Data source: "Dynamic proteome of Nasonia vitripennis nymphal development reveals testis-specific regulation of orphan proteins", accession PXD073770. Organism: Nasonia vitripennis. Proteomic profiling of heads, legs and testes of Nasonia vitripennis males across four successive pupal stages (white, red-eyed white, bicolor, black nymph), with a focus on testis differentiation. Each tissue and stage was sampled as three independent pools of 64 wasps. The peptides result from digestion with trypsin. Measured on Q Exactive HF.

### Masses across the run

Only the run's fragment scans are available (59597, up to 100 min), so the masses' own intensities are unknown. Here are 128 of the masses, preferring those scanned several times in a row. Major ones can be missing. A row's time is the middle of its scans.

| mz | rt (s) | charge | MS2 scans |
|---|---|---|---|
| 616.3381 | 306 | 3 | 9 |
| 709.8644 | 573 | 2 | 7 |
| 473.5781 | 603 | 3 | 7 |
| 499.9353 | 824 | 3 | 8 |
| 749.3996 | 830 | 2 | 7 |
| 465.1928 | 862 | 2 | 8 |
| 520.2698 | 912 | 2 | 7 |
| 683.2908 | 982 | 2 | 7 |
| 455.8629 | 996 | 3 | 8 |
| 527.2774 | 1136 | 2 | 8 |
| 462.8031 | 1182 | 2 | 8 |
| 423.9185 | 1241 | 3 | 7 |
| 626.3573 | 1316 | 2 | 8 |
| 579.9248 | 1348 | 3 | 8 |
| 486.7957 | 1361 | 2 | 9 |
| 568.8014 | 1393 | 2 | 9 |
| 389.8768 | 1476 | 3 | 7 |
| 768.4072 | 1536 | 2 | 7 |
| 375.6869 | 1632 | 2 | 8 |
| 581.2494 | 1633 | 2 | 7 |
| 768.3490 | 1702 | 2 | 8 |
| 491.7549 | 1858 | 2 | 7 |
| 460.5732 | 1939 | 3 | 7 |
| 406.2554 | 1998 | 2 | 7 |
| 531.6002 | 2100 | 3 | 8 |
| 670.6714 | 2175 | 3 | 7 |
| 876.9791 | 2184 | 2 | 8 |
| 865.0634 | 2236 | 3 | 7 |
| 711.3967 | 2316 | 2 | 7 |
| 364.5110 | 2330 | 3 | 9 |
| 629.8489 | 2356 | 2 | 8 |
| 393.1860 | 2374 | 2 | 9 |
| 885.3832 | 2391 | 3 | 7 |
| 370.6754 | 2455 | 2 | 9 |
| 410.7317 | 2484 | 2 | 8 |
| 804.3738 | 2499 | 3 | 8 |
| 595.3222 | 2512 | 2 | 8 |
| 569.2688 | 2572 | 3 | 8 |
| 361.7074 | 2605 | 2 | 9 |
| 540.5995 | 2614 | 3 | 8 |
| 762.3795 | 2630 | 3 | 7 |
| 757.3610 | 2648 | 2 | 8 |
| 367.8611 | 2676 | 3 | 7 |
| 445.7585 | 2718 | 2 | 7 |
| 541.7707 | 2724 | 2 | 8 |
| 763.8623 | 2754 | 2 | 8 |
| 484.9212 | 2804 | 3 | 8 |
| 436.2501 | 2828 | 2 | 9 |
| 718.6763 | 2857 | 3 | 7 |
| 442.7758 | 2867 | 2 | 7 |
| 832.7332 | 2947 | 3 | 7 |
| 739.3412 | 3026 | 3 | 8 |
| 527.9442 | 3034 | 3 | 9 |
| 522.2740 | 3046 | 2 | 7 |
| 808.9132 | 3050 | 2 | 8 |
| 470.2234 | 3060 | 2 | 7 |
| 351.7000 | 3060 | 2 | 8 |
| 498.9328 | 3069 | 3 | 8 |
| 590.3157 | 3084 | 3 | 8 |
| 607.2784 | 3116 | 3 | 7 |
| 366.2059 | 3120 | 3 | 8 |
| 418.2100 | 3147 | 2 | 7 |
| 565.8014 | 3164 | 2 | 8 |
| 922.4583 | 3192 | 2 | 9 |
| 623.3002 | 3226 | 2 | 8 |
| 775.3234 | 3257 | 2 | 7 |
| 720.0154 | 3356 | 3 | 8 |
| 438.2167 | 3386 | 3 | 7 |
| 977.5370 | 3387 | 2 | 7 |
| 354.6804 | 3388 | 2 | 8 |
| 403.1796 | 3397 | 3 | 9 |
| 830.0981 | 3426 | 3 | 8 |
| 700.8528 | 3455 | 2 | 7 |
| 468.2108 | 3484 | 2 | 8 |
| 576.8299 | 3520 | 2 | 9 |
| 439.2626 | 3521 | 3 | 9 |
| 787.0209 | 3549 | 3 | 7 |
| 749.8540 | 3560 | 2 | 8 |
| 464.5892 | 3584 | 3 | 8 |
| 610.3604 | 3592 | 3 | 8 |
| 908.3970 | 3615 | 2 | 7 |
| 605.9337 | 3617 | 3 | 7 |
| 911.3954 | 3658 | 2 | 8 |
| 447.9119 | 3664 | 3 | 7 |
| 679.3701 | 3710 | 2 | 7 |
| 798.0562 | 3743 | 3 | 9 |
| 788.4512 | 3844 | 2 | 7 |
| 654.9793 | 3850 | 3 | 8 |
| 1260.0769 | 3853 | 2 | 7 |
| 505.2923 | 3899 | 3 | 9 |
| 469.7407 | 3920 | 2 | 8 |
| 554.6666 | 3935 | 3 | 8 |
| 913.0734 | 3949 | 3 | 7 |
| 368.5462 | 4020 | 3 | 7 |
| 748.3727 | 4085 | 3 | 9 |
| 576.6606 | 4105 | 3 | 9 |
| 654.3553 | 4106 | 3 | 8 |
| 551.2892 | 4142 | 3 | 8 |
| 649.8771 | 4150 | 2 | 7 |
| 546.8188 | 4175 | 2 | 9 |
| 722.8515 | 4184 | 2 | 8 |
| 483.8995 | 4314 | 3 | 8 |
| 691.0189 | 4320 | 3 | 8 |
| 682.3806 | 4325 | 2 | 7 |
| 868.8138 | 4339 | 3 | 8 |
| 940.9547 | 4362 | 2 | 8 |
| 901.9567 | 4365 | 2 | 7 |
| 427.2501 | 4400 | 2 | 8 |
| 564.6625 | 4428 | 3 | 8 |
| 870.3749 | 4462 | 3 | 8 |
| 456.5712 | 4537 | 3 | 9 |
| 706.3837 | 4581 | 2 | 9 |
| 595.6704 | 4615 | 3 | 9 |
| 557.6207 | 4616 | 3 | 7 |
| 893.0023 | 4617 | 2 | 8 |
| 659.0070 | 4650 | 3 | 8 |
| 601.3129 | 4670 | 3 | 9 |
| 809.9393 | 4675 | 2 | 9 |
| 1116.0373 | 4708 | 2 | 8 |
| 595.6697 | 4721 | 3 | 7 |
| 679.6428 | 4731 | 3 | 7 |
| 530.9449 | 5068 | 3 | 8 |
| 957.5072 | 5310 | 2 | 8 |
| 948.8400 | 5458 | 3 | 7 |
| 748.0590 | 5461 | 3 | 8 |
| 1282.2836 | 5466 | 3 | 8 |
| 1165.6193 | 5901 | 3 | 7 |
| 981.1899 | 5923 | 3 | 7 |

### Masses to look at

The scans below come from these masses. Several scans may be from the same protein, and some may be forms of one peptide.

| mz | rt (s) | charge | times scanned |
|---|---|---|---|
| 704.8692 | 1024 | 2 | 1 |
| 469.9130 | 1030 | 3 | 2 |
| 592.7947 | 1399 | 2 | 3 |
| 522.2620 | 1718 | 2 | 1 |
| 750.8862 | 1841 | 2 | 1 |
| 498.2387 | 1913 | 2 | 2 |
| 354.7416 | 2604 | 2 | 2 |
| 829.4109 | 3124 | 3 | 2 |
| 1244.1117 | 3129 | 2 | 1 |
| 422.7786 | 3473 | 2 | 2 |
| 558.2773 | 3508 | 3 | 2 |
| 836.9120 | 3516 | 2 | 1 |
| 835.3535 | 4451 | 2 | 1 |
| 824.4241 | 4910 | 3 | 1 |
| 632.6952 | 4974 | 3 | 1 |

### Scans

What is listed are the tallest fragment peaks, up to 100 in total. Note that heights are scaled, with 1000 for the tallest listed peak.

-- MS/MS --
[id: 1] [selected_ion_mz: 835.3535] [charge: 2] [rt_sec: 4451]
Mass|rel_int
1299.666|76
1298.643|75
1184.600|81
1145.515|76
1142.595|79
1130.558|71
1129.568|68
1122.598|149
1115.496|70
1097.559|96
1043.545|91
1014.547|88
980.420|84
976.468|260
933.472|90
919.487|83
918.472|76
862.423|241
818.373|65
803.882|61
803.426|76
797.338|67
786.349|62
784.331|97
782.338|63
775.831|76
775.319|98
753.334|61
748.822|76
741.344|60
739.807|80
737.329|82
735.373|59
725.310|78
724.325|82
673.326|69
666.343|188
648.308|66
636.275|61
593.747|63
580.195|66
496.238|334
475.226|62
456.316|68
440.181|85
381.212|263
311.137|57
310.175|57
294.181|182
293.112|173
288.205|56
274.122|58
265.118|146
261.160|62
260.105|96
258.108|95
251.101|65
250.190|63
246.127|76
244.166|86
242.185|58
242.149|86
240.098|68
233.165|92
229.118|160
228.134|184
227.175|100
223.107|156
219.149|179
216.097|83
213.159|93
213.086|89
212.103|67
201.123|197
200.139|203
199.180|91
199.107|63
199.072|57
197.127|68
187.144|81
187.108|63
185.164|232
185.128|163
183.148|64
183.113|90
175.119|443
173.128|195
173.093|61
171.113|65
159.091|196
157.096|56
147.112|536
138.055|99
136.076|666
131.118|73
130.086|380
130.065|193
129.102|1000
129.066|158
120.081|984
Peaks accounted for: no ion series assigned
Likeliest peptide: unidentified

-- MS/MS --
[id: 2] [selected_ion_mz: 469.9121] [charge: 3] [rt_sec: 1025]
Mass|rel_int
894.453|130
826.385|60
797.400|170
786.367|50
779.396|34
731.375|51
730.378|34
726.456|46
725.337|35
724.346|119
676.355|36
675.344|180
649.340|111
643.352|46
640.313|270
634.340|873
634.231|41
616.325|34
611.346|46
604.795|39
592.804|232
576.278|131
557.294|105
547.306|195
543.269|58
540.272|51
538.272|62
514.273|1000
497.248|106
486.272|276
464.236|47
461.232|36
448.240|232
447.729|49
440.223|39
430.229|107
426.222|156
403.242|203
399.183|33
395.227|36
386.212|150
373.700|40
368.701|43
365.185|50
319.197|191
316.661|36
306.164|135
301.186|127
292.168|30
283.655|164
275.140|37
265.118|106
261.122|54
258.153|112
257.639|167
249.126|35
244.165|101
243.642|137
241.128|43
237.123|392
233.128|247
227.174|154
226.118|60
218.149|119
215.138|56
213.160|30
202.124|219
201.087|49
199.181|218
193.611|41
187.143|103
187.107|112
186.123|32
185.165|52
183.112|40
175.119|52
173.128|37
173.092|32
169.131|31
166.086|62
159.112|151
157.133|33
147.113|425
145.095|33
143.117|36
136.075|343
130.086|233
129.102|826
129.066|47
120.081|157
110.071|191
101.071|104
Peaks accounted for:
514.273: b4
634.340: y6
129.102: y1-18
147.113: y1
136.075: immonium Y
233.128: int(PY-28)
130.086: y1-17
448.240: y4
547.306: y5
319.197: y3
797.400: y7
257.639: b4^2+
159.112: int(SV-28)
386.212: b3
306.164: b5^2+
894.453: y8
301.186: y3-18
218.149: y2
258.153: b2
187.107: int(SV)
430.229: y4-18
497.248: b4-17
101.071: immonium Q
226.118: int(QP)
261.122: int(PY)
447.729: y8^2+
464.236: precursor-17^3+
241.128: b2-17
193.611: b3^2+
249.126: b4-17^2+
616.325: y6-18
779.396: y7-18
145.095: int(TA-28)
173.092: int(TA)
Likeliest peptide: TRQQPYSVETAK
Certainty: 0.99

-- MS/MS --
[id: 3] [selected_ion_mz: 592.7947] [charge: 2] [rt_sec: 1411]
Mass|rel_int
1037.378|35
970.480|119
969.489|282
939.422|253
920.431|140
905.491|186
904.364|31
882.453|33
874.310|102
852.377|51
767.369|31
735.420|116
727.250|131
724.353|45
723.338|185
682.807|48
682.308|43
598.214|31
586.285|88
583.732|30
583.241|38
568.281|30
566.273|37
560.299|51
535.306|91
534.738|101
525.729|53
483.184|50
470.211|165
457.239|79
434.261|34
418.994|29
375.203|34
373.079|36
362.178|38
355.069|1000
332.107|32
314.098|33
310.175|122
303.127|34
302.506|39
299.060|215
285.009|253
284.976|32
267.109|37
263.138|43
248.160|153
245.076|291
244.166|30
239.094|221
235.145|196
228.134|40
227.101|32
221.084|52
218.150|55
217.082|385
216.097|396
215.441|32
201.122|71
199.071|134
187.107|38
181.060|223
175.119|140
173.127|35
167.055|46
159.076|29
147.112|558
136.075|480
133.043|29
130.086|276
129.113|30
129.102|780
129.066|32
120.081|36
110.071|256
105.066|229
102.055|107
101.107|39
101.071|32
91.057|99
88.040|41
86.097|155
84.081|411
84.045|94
Peaks accounted for:
129.102: y1-18
147.112: y1
84.081: immonium K-17
216.097: b2
969.489: y9
130.086: y1-17
905.491: y9-64
86.097: immonium L/I
248.160: y2
199.071: b2-17
735.420: y7
84.045: immonium Q-17
535.306: y5
101.107: immonium K
303.127: b3
434.261: y4
882.453: y8
101.071: immonium Q
Likeliest peptide: SQSM(+15.99)SLTSVTK
Certainty: 0.99
Looks chimeric with: DESEHEFYK, charge 2, m/z 592.25; its peaks: b2 245.076, y2 310.175, b3 332.107, y3 457.239, y4 586.285, b6 727.250, y7 939.422, b8 1037.378

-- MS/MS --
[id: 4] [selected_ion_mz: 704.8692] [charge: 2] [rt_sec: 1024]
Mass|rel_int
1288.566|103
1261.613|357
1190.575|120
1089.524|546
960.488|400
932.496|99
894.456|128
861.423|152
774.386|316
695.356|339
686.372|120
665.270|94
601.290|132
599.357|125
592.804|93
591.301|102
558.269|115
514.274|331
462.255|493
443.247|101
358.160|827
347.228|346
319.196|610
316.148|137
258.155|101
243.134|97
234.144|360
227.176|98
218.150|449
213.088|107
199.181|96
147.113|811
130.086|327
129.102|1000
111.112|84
Peaks accounted for:
129.102: y1-18
147.113: y1
319.196: y3
1089.524: b9
218.150: y2
960.488: b8
1261.613: b11
695.356: precursor-18^2+
514.274: b4
130.086: y1-17
774.386: b6
861.423: b7
316.148: int(SVE)
894.456: y8
1190.575: b10
258.155: b2
932.496: a8
Likeliest peptide: TRQQPYSVETAK as its M+1 isotope
Certainty: 0.99

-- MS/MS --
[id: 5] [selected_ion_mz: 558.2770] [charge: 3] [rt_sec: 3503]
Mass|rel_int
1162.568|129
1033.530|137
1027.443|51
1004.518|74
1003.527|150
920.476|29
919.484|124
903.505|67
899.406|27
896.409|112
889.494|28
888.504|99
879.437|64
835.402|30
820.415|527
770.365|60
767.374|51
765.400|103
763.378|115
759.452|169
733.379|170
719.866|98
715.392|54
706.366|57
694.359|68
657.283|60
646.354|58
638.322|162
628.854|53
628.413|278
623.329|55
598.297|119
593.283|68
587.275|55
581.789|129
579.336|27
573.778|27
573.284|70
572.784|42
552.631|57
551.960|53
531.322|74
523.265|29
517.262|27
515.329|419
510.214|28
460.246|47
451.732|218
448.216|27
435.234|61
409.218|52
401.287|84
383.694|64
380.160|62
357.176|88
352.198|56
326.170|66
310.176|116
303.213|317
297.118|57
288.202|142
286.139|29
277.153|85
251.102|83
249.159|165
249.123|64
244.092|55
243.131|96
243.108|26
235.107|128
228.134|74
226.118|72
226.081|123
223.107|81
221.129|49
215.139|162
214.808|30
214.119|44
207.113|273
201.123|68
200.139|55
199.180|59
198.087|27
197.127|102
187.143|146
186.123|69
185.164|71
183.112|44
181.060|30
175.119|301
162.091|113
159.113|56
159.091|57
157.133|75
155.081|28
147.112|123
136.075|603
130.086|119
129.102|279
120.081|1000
Peaks accounted for:
120.081: immonium F
136.075: immonium Y
820.415: y7
303.213: y2
175.119: y1
207.113: a2
451.732: y8-17^2+
733.379: y6
249.159: int(YL-28)
638.322: y11^2+
1033.530: y9
581.789: y10^2+
1162.568: y10
235.107: b2
919.484: y8
226.081: int(EN-18)
763.378: y13^2+
719.866: y12^2+
357.176: int(LEN)
277.153: int(YL)
251.102: int(SY)
223.107: int(SY-28)
531.322: y4
573.284: y10-17^2+
186.123: int(NV-28)
380.160: b3-18
646.354: y5
244.092: int(EN)
460.246: y8^2+
214.119: int(NV)
572.784: y10-18^2+
835.402: b7-18
517.262: y9^2+
Likeliest peptide: FSYLENVSSDLDKR
Certainty: 0.99
Looks chimeric with: QNALNKDEMLNIIR, charge 3, m/z 557.97; its peaks: b2 243.108, y2 288.202, y3 401.287, y4 515.329, y5 628.413, y6 759.452, y8 1003.527

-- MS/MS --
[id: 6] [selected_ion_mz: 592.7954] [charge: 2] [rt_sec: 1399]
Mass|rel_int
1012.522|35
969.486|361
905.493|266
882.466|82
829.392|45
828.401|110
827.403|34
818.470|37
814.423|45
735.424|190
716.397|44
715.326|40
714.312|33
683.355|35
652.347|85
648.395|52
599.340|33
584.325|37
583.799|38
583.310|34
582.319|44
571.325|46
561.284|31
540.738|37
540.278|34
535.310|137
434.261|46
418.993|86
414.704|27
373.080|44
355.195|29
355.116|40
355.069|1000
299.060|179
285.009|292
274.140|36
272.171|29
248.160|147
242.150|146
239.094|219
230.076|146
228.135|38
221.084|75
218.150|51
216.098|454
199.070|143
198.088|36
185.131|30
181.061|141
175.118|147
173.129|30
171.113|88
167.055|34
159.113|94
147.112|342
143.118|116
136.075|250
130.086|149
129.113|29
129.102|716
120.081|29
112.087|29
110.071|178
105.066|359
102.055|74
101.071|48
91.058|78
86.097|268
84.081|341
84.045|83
Same precursor as scan 3 and at about the same time. Recurring here: scan 3's b2, y1, y2, y4, y5, y7, y8 and y9.
Peaks accounted for:
129.102: y1-18
216.098: b2
969.486: y9
147.112: y1
84.081: immonium K-17
86.097: immonium L/I
905.493: y9-64
735.424: y7
130.086: y1-17
248.160: y2
199.070: b2-17
535.310: y5
84.045: immonium Q-17
882.466: y8
648.395: y6
101.071: immonium Q
434.261: y4
198.088: b2-18
540.278: y10-18^2+
Likeliest peptide: SQSM(+15.99)SLTSVTK
Certainty: 0.99

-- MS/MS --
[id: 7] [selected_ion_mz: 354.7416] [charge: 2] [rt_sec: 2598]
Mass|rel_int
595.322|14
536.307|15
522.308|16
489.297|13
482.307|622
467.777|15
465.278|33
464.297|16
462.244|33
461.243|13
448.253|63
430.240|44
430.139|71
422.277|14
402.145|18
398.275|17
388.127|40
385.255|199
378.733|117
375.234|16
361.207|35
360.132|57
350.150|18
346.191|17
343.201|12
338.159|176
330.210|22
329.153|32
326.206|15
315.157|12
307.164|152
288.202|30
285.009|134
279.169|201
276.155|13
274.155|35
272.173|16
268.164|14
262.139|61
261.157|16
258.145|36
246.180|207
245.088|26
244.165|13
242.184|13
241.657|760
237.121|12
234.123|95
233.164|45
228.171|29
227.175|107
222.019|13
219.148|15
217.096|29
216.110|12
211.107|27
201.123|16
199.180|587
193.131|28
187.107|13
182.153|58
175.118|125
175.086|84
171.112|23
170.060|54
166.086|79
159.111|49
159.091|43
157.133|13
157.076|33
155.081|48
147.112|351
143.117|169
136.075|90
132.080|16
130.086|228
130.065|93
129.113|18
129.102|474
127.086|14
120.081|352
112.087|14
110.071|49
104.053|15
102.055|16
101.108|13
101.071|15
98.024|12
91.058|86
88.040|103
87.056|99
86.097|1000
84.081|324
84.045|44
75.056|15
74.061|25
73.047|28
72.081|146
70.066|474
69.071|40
Peaks accounted for: no ion series assigned
Likeliest peptide: no confident match

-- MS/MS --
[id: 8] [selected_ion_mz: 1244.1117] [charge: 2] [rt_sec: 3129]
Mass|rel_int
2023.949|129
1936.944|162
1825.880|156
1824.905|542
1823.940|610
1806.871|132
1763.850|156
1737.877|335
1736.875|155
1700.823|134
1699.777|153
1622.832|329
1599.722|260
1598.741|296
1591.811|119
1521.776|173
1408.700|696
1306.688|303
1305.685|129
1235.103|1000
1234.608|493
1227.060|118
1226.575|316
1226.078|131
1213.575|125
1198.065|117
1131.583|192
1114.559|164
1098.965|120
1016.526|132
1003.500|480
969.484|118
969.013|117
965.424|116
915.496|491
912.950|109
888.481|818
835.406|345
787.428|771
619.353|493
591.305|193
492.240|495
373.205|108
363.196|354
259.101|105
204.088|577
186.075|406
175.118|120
Peaks accounted for:
1235.103: precursor-17^2+
888.481: y8
787.428: y7
1408.700: y12
492.240: y4
1234.608: precursor-18^2+
1003.500: y9
363.196: y3
1737.877: y15 13C
1622.832: y14
1598.741: b14
591.305: y5
1131.583: y10
1521.776: y13
1114.559: y19^2+
1736.875: y15
1699.777: b15
1806.871: y16-17
175.118: y1
969.013: y17^2+
965.424: b9
259.101: b3
Likeliest peptide: NGSYQLSNTLYNKDTPVVETSR as its M+1 isotope
Certainty: 0.98

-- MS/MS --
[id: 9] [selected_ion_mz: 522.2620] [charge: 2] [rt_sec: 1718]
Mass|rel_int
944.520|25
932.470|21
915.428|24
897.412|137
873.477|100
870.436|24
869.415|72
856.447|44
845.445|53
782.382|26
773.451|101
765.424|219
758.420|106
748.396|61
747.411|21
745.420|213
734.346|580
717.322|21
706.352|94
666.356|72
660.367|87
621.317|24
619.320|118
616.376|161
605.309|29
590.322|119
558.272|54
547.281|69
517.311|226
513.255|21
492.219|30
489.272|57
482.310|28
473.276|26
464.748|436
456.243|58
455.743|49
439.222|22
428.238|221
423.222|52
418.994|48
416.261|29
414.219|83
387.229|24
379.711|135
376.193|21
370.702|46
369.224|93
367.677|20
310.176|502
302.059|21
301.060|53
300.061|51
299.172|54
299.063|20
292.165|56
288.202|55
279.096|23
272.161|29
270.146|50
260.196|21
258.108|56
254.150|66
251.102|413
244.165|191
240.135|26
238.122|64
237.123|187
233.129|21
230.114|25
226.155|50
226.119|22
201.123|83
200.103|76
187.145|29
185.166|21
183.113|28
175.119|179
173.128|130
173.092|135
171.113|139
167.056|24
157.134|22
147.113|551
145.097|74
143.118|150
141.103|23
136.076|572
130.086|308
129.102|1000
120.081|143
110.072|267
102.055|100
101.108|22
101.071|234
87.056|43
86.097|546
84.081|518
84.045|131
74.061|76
Peaks accounted for:
129.102: y1-18
734.346: b6
136.076: immonium Y
147.113: y1
86.097: immonium L/I
84.081: immonium K-17
310.176: y2
464.748: y7^2+
251.102: a2
130.086: y1-17
765.424: y6
897.412: b7
84.045: immonium E-18
102.055: immonium E
706.352: a6
869.415: a7
748.396: y6-17
292.165: y2-18
455.743: y7-18^2+
492.219: b4
605.309: b5
279.096: b2
101.108: immonium K
439.222: y3
717.322: b6-17
747.411: y6-18
513.255: precursor-18^2+
367.677: b6^2+
Likeliest peptide: DYGRLEYK
Certainty: 0.99

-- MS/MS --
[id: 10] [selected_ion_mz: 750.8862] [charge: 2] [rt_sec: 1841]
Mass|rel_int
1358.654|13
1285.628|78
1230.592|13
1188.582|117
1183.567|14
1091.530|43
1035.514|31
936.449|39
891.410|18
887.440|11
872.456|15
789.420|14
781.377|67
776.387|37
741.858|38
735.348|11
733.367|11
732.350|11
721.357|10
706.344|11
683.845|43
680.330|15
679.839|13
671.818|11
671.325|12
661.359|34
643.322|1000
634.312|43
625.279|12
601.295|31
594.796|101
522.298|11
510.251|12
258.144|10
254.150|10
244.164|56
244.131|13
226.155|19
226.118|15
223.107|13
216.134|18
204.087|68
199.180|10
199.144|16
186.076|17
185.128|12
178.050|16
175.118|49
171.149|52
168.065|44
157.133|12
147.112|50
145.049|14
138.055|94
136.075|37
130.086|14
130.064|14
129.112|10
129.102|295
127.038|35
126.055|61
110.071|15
Peaks accounted for:
643.322: y12^2+
1188.582: y11
594.796: y11^2+
1285.628: y12
175.118: y1
634.312: y12-18^2+
1091.530: y10
776.387: y7
661.359: y6
226.155: int(KP)
891.410: y8
216.134: b2
510.251: int(PPSID)
625.279: int(PPSIDD)
129.112: immonium R
258.144: int(LGS)
Likeliest peptide: SKPPSIDDTQLGSR
Certainty: 0.99

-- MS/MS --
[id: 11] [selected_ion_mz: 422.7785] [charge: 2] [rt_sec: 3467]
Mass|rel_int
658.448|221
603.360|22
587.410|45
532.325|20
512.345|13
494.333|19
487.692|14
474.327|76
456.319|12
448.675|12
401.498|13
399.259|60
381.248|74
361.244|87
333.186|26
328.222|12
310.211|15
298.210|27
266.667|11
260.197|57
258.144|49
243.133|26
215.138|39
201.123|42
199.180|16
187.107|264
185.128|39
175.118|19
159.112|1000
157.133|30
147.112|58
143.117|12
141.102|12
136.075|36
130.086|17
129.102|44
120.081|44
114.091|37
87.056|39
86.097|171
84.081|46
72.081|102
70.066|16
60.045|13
Peaks accounted for:
159.112: a2
187.107: b2
658.448: y6
86.097: immonium L/I
72.081: immonium V
361.244: y3
474.327: y4
399.259: int(ALLT)
147.112: y1
260.197: y2
258.144: b3
84.081: immonium K-17
587.410: y5
129.102: y1-18
215.138: int(LT)
185.128: int(AL)
157.133: int(AL-28)
298.210: int(ALL)
130.086: y1-17
310.211: int(LLT-18)
60.045: a1
456.319: y4-18
328.222: int(LLT)
Likeliest peptide: SVALLTLK
Certainty: 0.99

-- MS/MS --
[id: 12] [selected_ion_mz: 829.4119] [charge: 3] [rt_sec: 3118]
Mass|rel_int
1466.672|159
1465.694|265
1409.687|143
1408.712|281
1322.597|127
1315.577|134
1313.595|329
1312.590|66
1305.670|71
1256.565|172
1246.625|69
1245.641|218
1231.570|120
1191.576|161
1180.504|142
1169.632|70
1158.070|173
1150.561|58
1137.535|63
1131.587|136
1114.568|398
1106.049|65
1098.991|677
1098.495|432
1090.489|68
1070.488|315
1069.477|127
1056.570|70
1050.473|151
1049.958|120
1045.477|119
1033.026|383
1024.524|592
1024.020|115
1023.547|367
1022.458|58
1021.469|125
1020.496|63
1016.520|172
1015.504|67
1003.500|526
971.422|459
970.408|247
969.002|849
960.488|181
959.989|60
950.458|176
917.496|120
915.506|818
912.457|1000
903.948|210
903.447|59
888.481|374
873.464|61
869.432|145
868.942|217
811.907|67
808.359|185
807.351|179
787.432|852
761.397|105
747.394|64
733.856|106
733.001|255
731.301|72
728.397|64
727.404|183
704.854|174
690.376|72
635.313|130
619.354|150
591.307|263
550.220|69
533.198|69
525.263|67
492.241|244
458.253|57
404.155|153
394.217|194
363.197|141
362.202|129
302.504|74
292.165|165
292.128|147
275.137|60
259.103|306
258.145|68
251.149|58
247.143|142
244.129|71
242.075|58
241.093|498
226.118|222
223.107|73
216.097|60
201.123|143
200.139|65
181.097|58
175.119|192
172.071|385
Peaks accounted for:
912.457: y16^2+
787.432: y7
969.002: y17^2+
1024.524: y18-17^2+
1003.500: y9
241.093: b3-18
1114.568: y19^2+
172.071: b2
1033.026: y18^2+
888.481: y8
259.103: b3
1408.712: y12
1465.694: b13-18
591.307: y5
492.241: y4
1245.641: y11
868.942: y15^2+
903.948: y16-17^2+
394.217: y7^2+
175.119: y1
960.488: y17-17^2+
704.854: y12^2+
1158.070: y20^2+
1466.672: b13-17
404.155: b4-18
292.128: int(YQ)
201.123: int(LS)
363.197: y3
1131.587: y10
1024.020: y18-18^2+
733.856: b13-17^2+
761.397: y13^2+
690.376: y6
244.129: int(KD)
550.220: b5
533.198: b5-17
1106.049: y19-17^2+
959.989: y17-18^2+
216.097: int(NT)
903.447: y16-18^2+
242.075: b3-17
Likeliest peptide: NGSYQLSNTLYNKDTPVVETSR
Certainty: 0.99

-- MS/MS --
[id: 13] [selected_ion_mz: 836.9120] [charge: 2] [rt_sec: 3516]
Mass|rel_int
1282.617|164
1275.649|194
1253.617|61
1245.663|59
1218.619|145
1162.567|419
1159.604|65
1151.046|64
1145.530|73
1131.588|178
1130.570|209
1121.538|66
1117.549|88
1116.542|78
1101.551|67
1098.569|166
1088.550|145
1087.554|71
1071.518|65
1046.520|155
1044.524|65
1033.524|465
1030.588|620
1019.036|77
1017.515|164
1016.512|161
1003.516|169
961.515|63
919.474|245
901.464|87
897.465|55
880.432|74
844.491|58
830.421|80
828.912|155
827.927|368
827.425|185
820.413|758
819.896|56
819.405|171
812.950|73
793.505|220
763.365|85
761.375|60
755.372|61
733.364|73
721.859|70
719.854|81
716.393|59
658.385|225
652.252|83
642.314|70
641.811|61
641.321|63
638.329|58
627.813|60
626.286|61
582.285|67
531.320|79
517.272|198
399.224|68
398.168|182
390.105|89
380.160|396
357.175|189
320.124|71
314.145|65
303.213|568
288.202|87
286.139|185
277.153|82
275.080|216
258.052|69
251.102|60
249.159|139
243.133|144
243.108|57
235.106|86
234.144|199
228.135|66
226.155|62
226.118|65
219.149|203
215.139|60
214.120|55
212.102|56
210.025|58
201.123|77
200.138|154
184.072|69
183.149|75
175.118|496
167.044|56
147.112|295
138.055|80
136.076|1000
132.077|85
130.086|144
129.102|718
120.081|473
The same neutral mass as scan 5, in a different charge state and at about the same time. Shared peaks include scan 5's y2, y4, y7, y8, y9, y10, y11^2+ and y12^2+.
Peaks accounted for:
136.076: immonium Y
820.413: y7
303.213: y2
175.118: y1
120.081: immonium F
1033.524: y9
1162.567: y10
380.160: b3-18
919.474: y8
1275.649: y11
357.175: int(LEN)
398.168: b3
901.464: y8-18
235.106: b2
719.854: y12^2+
531.320: y4
1145.530: y10-17
638.329: y11^2+
Likeliest peptide: FSYLENVSSDLDKR
Certainty: 0.99

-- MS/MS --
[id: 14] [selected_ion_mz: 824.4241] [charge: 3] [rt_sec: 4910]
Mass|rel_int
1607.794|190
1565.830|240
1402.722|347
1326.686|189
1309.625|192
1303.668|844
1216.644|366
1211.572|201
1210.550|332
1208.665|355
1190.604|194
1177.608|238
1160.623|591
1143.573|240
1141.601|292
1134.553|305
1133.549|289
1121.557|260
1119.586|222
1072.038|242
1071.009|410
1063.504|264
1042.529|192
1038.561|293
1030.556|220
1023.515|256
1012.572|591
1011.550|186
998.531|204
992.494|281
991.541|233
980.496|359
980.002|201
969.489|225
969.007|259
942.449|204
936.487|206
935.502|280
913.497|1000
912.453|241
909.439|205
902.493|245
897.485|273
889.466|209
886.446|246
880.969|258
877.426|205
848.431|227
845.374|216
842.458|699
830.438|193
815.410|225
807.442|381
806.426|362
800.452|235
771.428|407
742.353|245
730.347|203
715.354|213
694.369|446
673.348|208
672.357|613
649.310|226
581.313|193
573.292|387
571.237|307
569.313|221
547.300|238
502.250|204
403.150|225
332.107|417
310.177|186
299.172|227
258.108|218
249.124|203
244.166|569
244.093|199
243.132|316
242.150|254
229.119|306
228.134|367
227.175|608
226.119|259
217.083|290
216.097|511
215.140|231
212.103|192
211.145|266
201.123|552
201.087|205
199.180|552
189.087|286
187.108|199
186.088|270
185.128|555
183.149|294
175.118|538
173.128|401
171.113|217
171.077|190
Peaks accounted for:
1303.668: y12
1012.572: y9-18
185.128: b2
1216.644: y11
1402.722: y13
1134.553: y20-17^2+
1141.601: y10-18
969.007: y17^2+
886.446: b8-18
912.453: y16^2+
1565.830: y14
299.172: b3
1190.604: y21-18^2+
1042.529: y18^2+
Likeliest peptide: ALNSFLEEYVSGEEDIEVAVKK as its M+2 isotope
Certainty: 0.85

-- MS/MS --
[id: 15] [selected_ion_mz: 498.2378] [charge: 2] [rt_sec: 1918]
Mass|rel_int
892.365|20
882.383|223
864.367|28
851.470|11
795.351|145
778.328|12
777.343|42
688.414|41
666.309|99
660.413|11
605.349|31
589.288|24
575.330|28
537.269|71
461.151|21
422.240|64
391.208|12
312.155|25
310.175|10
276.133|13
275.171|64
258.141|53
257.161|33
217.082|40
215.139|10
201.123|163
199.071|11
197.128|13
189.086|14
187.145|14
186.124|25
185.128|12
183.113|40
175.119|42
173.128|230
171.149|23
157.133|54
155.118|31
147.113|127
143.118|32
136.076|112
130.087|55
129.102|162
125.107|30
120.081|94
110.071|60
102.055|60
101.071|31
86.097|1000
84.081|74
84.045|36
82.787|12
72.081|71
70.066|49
Peaks accounted for:
86.097: immonium L/I
173.128: a2
882.383: y7
201.123: b2
129.102: y1-18
795.351: y6
147.113: y1
666.309: y5
120.081: immonium F
84.081: immonium K-17
537.269: y4
275.171: y2
422.240: y3
102.055: immonium E
130.087: y1-17
258.141: y2-17
777.343: y6-18
217.082: int(SE)
183.113: b2-18
84.045: immonium E-18
257.161: y2-18
101.071: immonium Q
864.367: y7-18
312.155: b3-18
461.151: int(SEED)
189.086: int(SE-28)
276.133: int(FQ)
778.328: y6-17
199.071: int(SE-18)
Likeliest peptide: LSEEDFQK
Certainty: 0.99

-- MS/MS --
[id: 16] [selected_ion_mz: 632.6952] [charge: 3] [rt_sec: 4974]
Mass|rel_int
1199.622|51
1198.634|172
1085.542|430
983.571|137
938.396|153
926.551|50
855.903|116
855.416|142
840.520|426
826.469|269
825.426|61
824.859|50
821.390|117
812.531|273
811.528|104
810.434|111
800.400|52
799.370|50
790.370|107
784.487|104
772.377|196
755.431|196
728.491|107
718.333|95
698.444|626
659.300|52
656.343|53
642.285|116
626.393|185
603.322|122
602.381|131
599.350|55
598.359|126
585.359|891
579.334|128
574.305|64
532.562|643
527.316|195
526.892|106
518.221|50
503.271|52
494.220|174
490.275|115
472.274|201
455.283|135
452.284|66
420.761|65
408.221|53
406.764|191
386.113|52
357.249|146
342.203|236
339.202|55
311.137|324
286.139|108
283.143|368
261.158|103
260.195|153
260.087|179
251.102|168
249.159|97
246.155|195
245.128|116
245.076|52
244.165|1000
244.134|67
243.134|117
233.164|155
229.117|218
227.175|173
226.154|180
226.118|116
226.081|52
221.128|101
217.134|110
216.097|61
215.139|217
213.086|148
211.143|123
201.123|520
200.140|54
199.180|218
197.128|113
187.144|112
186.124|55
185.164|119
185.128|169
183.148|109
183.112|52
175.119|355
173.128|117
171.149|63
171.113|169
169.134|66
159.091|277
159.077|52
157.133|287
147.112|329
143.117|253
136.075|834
Peaks accounted for:
244.165: y2
585.359: y5
698.444: y6
1085.542: b11
147.112: y1
826.469: b8
143.117: a2
342.203: int(IVE)
472.274: y4
755.431: b7
527.316: b5
626.393: b6
226.154: y2-18
260.087: int(SGD)
1198.634: b12
171.113: b2
357.249: y3
983.571: y9
455.283: int(DLII)
286.139: b3
811.528: y7
216.097: int(ASG)
926.551: y8
Likeliest peptide: GLDKIVEASGDLIIDIPK
Certainty: 0.99

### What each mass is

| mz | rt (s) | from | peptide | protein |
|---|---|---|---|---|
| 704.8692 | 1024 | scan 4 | TRQQPYSVETAK as its M+1 isotope | Eukaryotic translation initiation factor 4 gamma 3-like (A0A7M6UG08) |
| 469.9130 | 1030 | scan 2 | TRQQPYSVETAK | Eukaryotic translation initiation factor 4 gamma 3-like (A0A7M6UG08) |
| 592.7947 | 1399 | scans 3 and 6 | SQSM(+15.99)SLTSVTK | Eukaryotic translation initiation factor 4 gamma 3-like (A0A7M6UG08) |
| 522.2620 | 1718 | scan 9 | DYGRLEYK | Eukaryotic translation initiation factor 4 gamma 3-like (A0A7M6UG08) |
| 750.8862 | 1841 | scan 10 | SKPPSIDDTQLGSR | Eukaryotic translation initiation factor 4 gamma 3-like (A0A7M6UG08) |
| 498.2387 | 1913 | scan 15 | LSEEDFQK | Eukaryotic translation initiation factor 4 gamma 3-like (A0A7M6UG08) |
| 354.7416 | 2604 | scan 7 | unassigned | - |
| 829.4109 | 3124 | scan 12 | NGSYQLSNTLYNKDTPVVETSR | Eukaryotic translation initiation factor 4 gamma 3-like (A0A7M6UG08) |
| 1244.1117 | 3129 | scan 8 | NGSYQLSNTLYNKDTPVVETSR as its M+1 isotope | Eukaryotic translation initiation factor 4 gamma 3-like (A0A7M6UG08) |
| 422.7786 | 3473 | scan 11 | SVALLTLK | Eukaryotic translation initiation factor 4 gamma 3-like (A0A7M6UG08) |
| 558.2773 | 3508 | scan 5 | FSYLENVSSDLDKR | Eukaryotic translation initiation factor 4 gamma 3-like (A0A7M6UG08) |
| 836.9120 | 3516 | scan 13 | FSYLENVSSDLDKR | Eukaryotic translation initiation factor 4 gamma 3-like (A0A7M6UG08) |
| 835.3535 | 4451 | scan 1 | unassigned | - |
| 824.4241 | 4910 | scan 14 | ALNSFLEEYVSGEEDIEVAVKK as its M+2 isotope | Eukaryotic translation initiation factor 4 gamma 3-like (A0A7M6UG08) |
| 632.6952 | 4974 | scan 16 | GLDKIVEASGDLIIDIPK | Eukaryotic translation initiation factor 4 gamma 3-like (A0A7M6UG08) |

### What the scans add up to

- Scans 2, 3, 4, 5, 6, 8, 9, 10, 11, 12, 13, 14, 15 and 16: 10 peptides of Eukaryotic translation initiation factor 4 gamma 3-like (A0A7M6UG08). These scans cover residues 631-642, 645-658, 674-687, 703-710, 720-752, 766-795, 848-865 and 1106-1113 of its 1131 residues.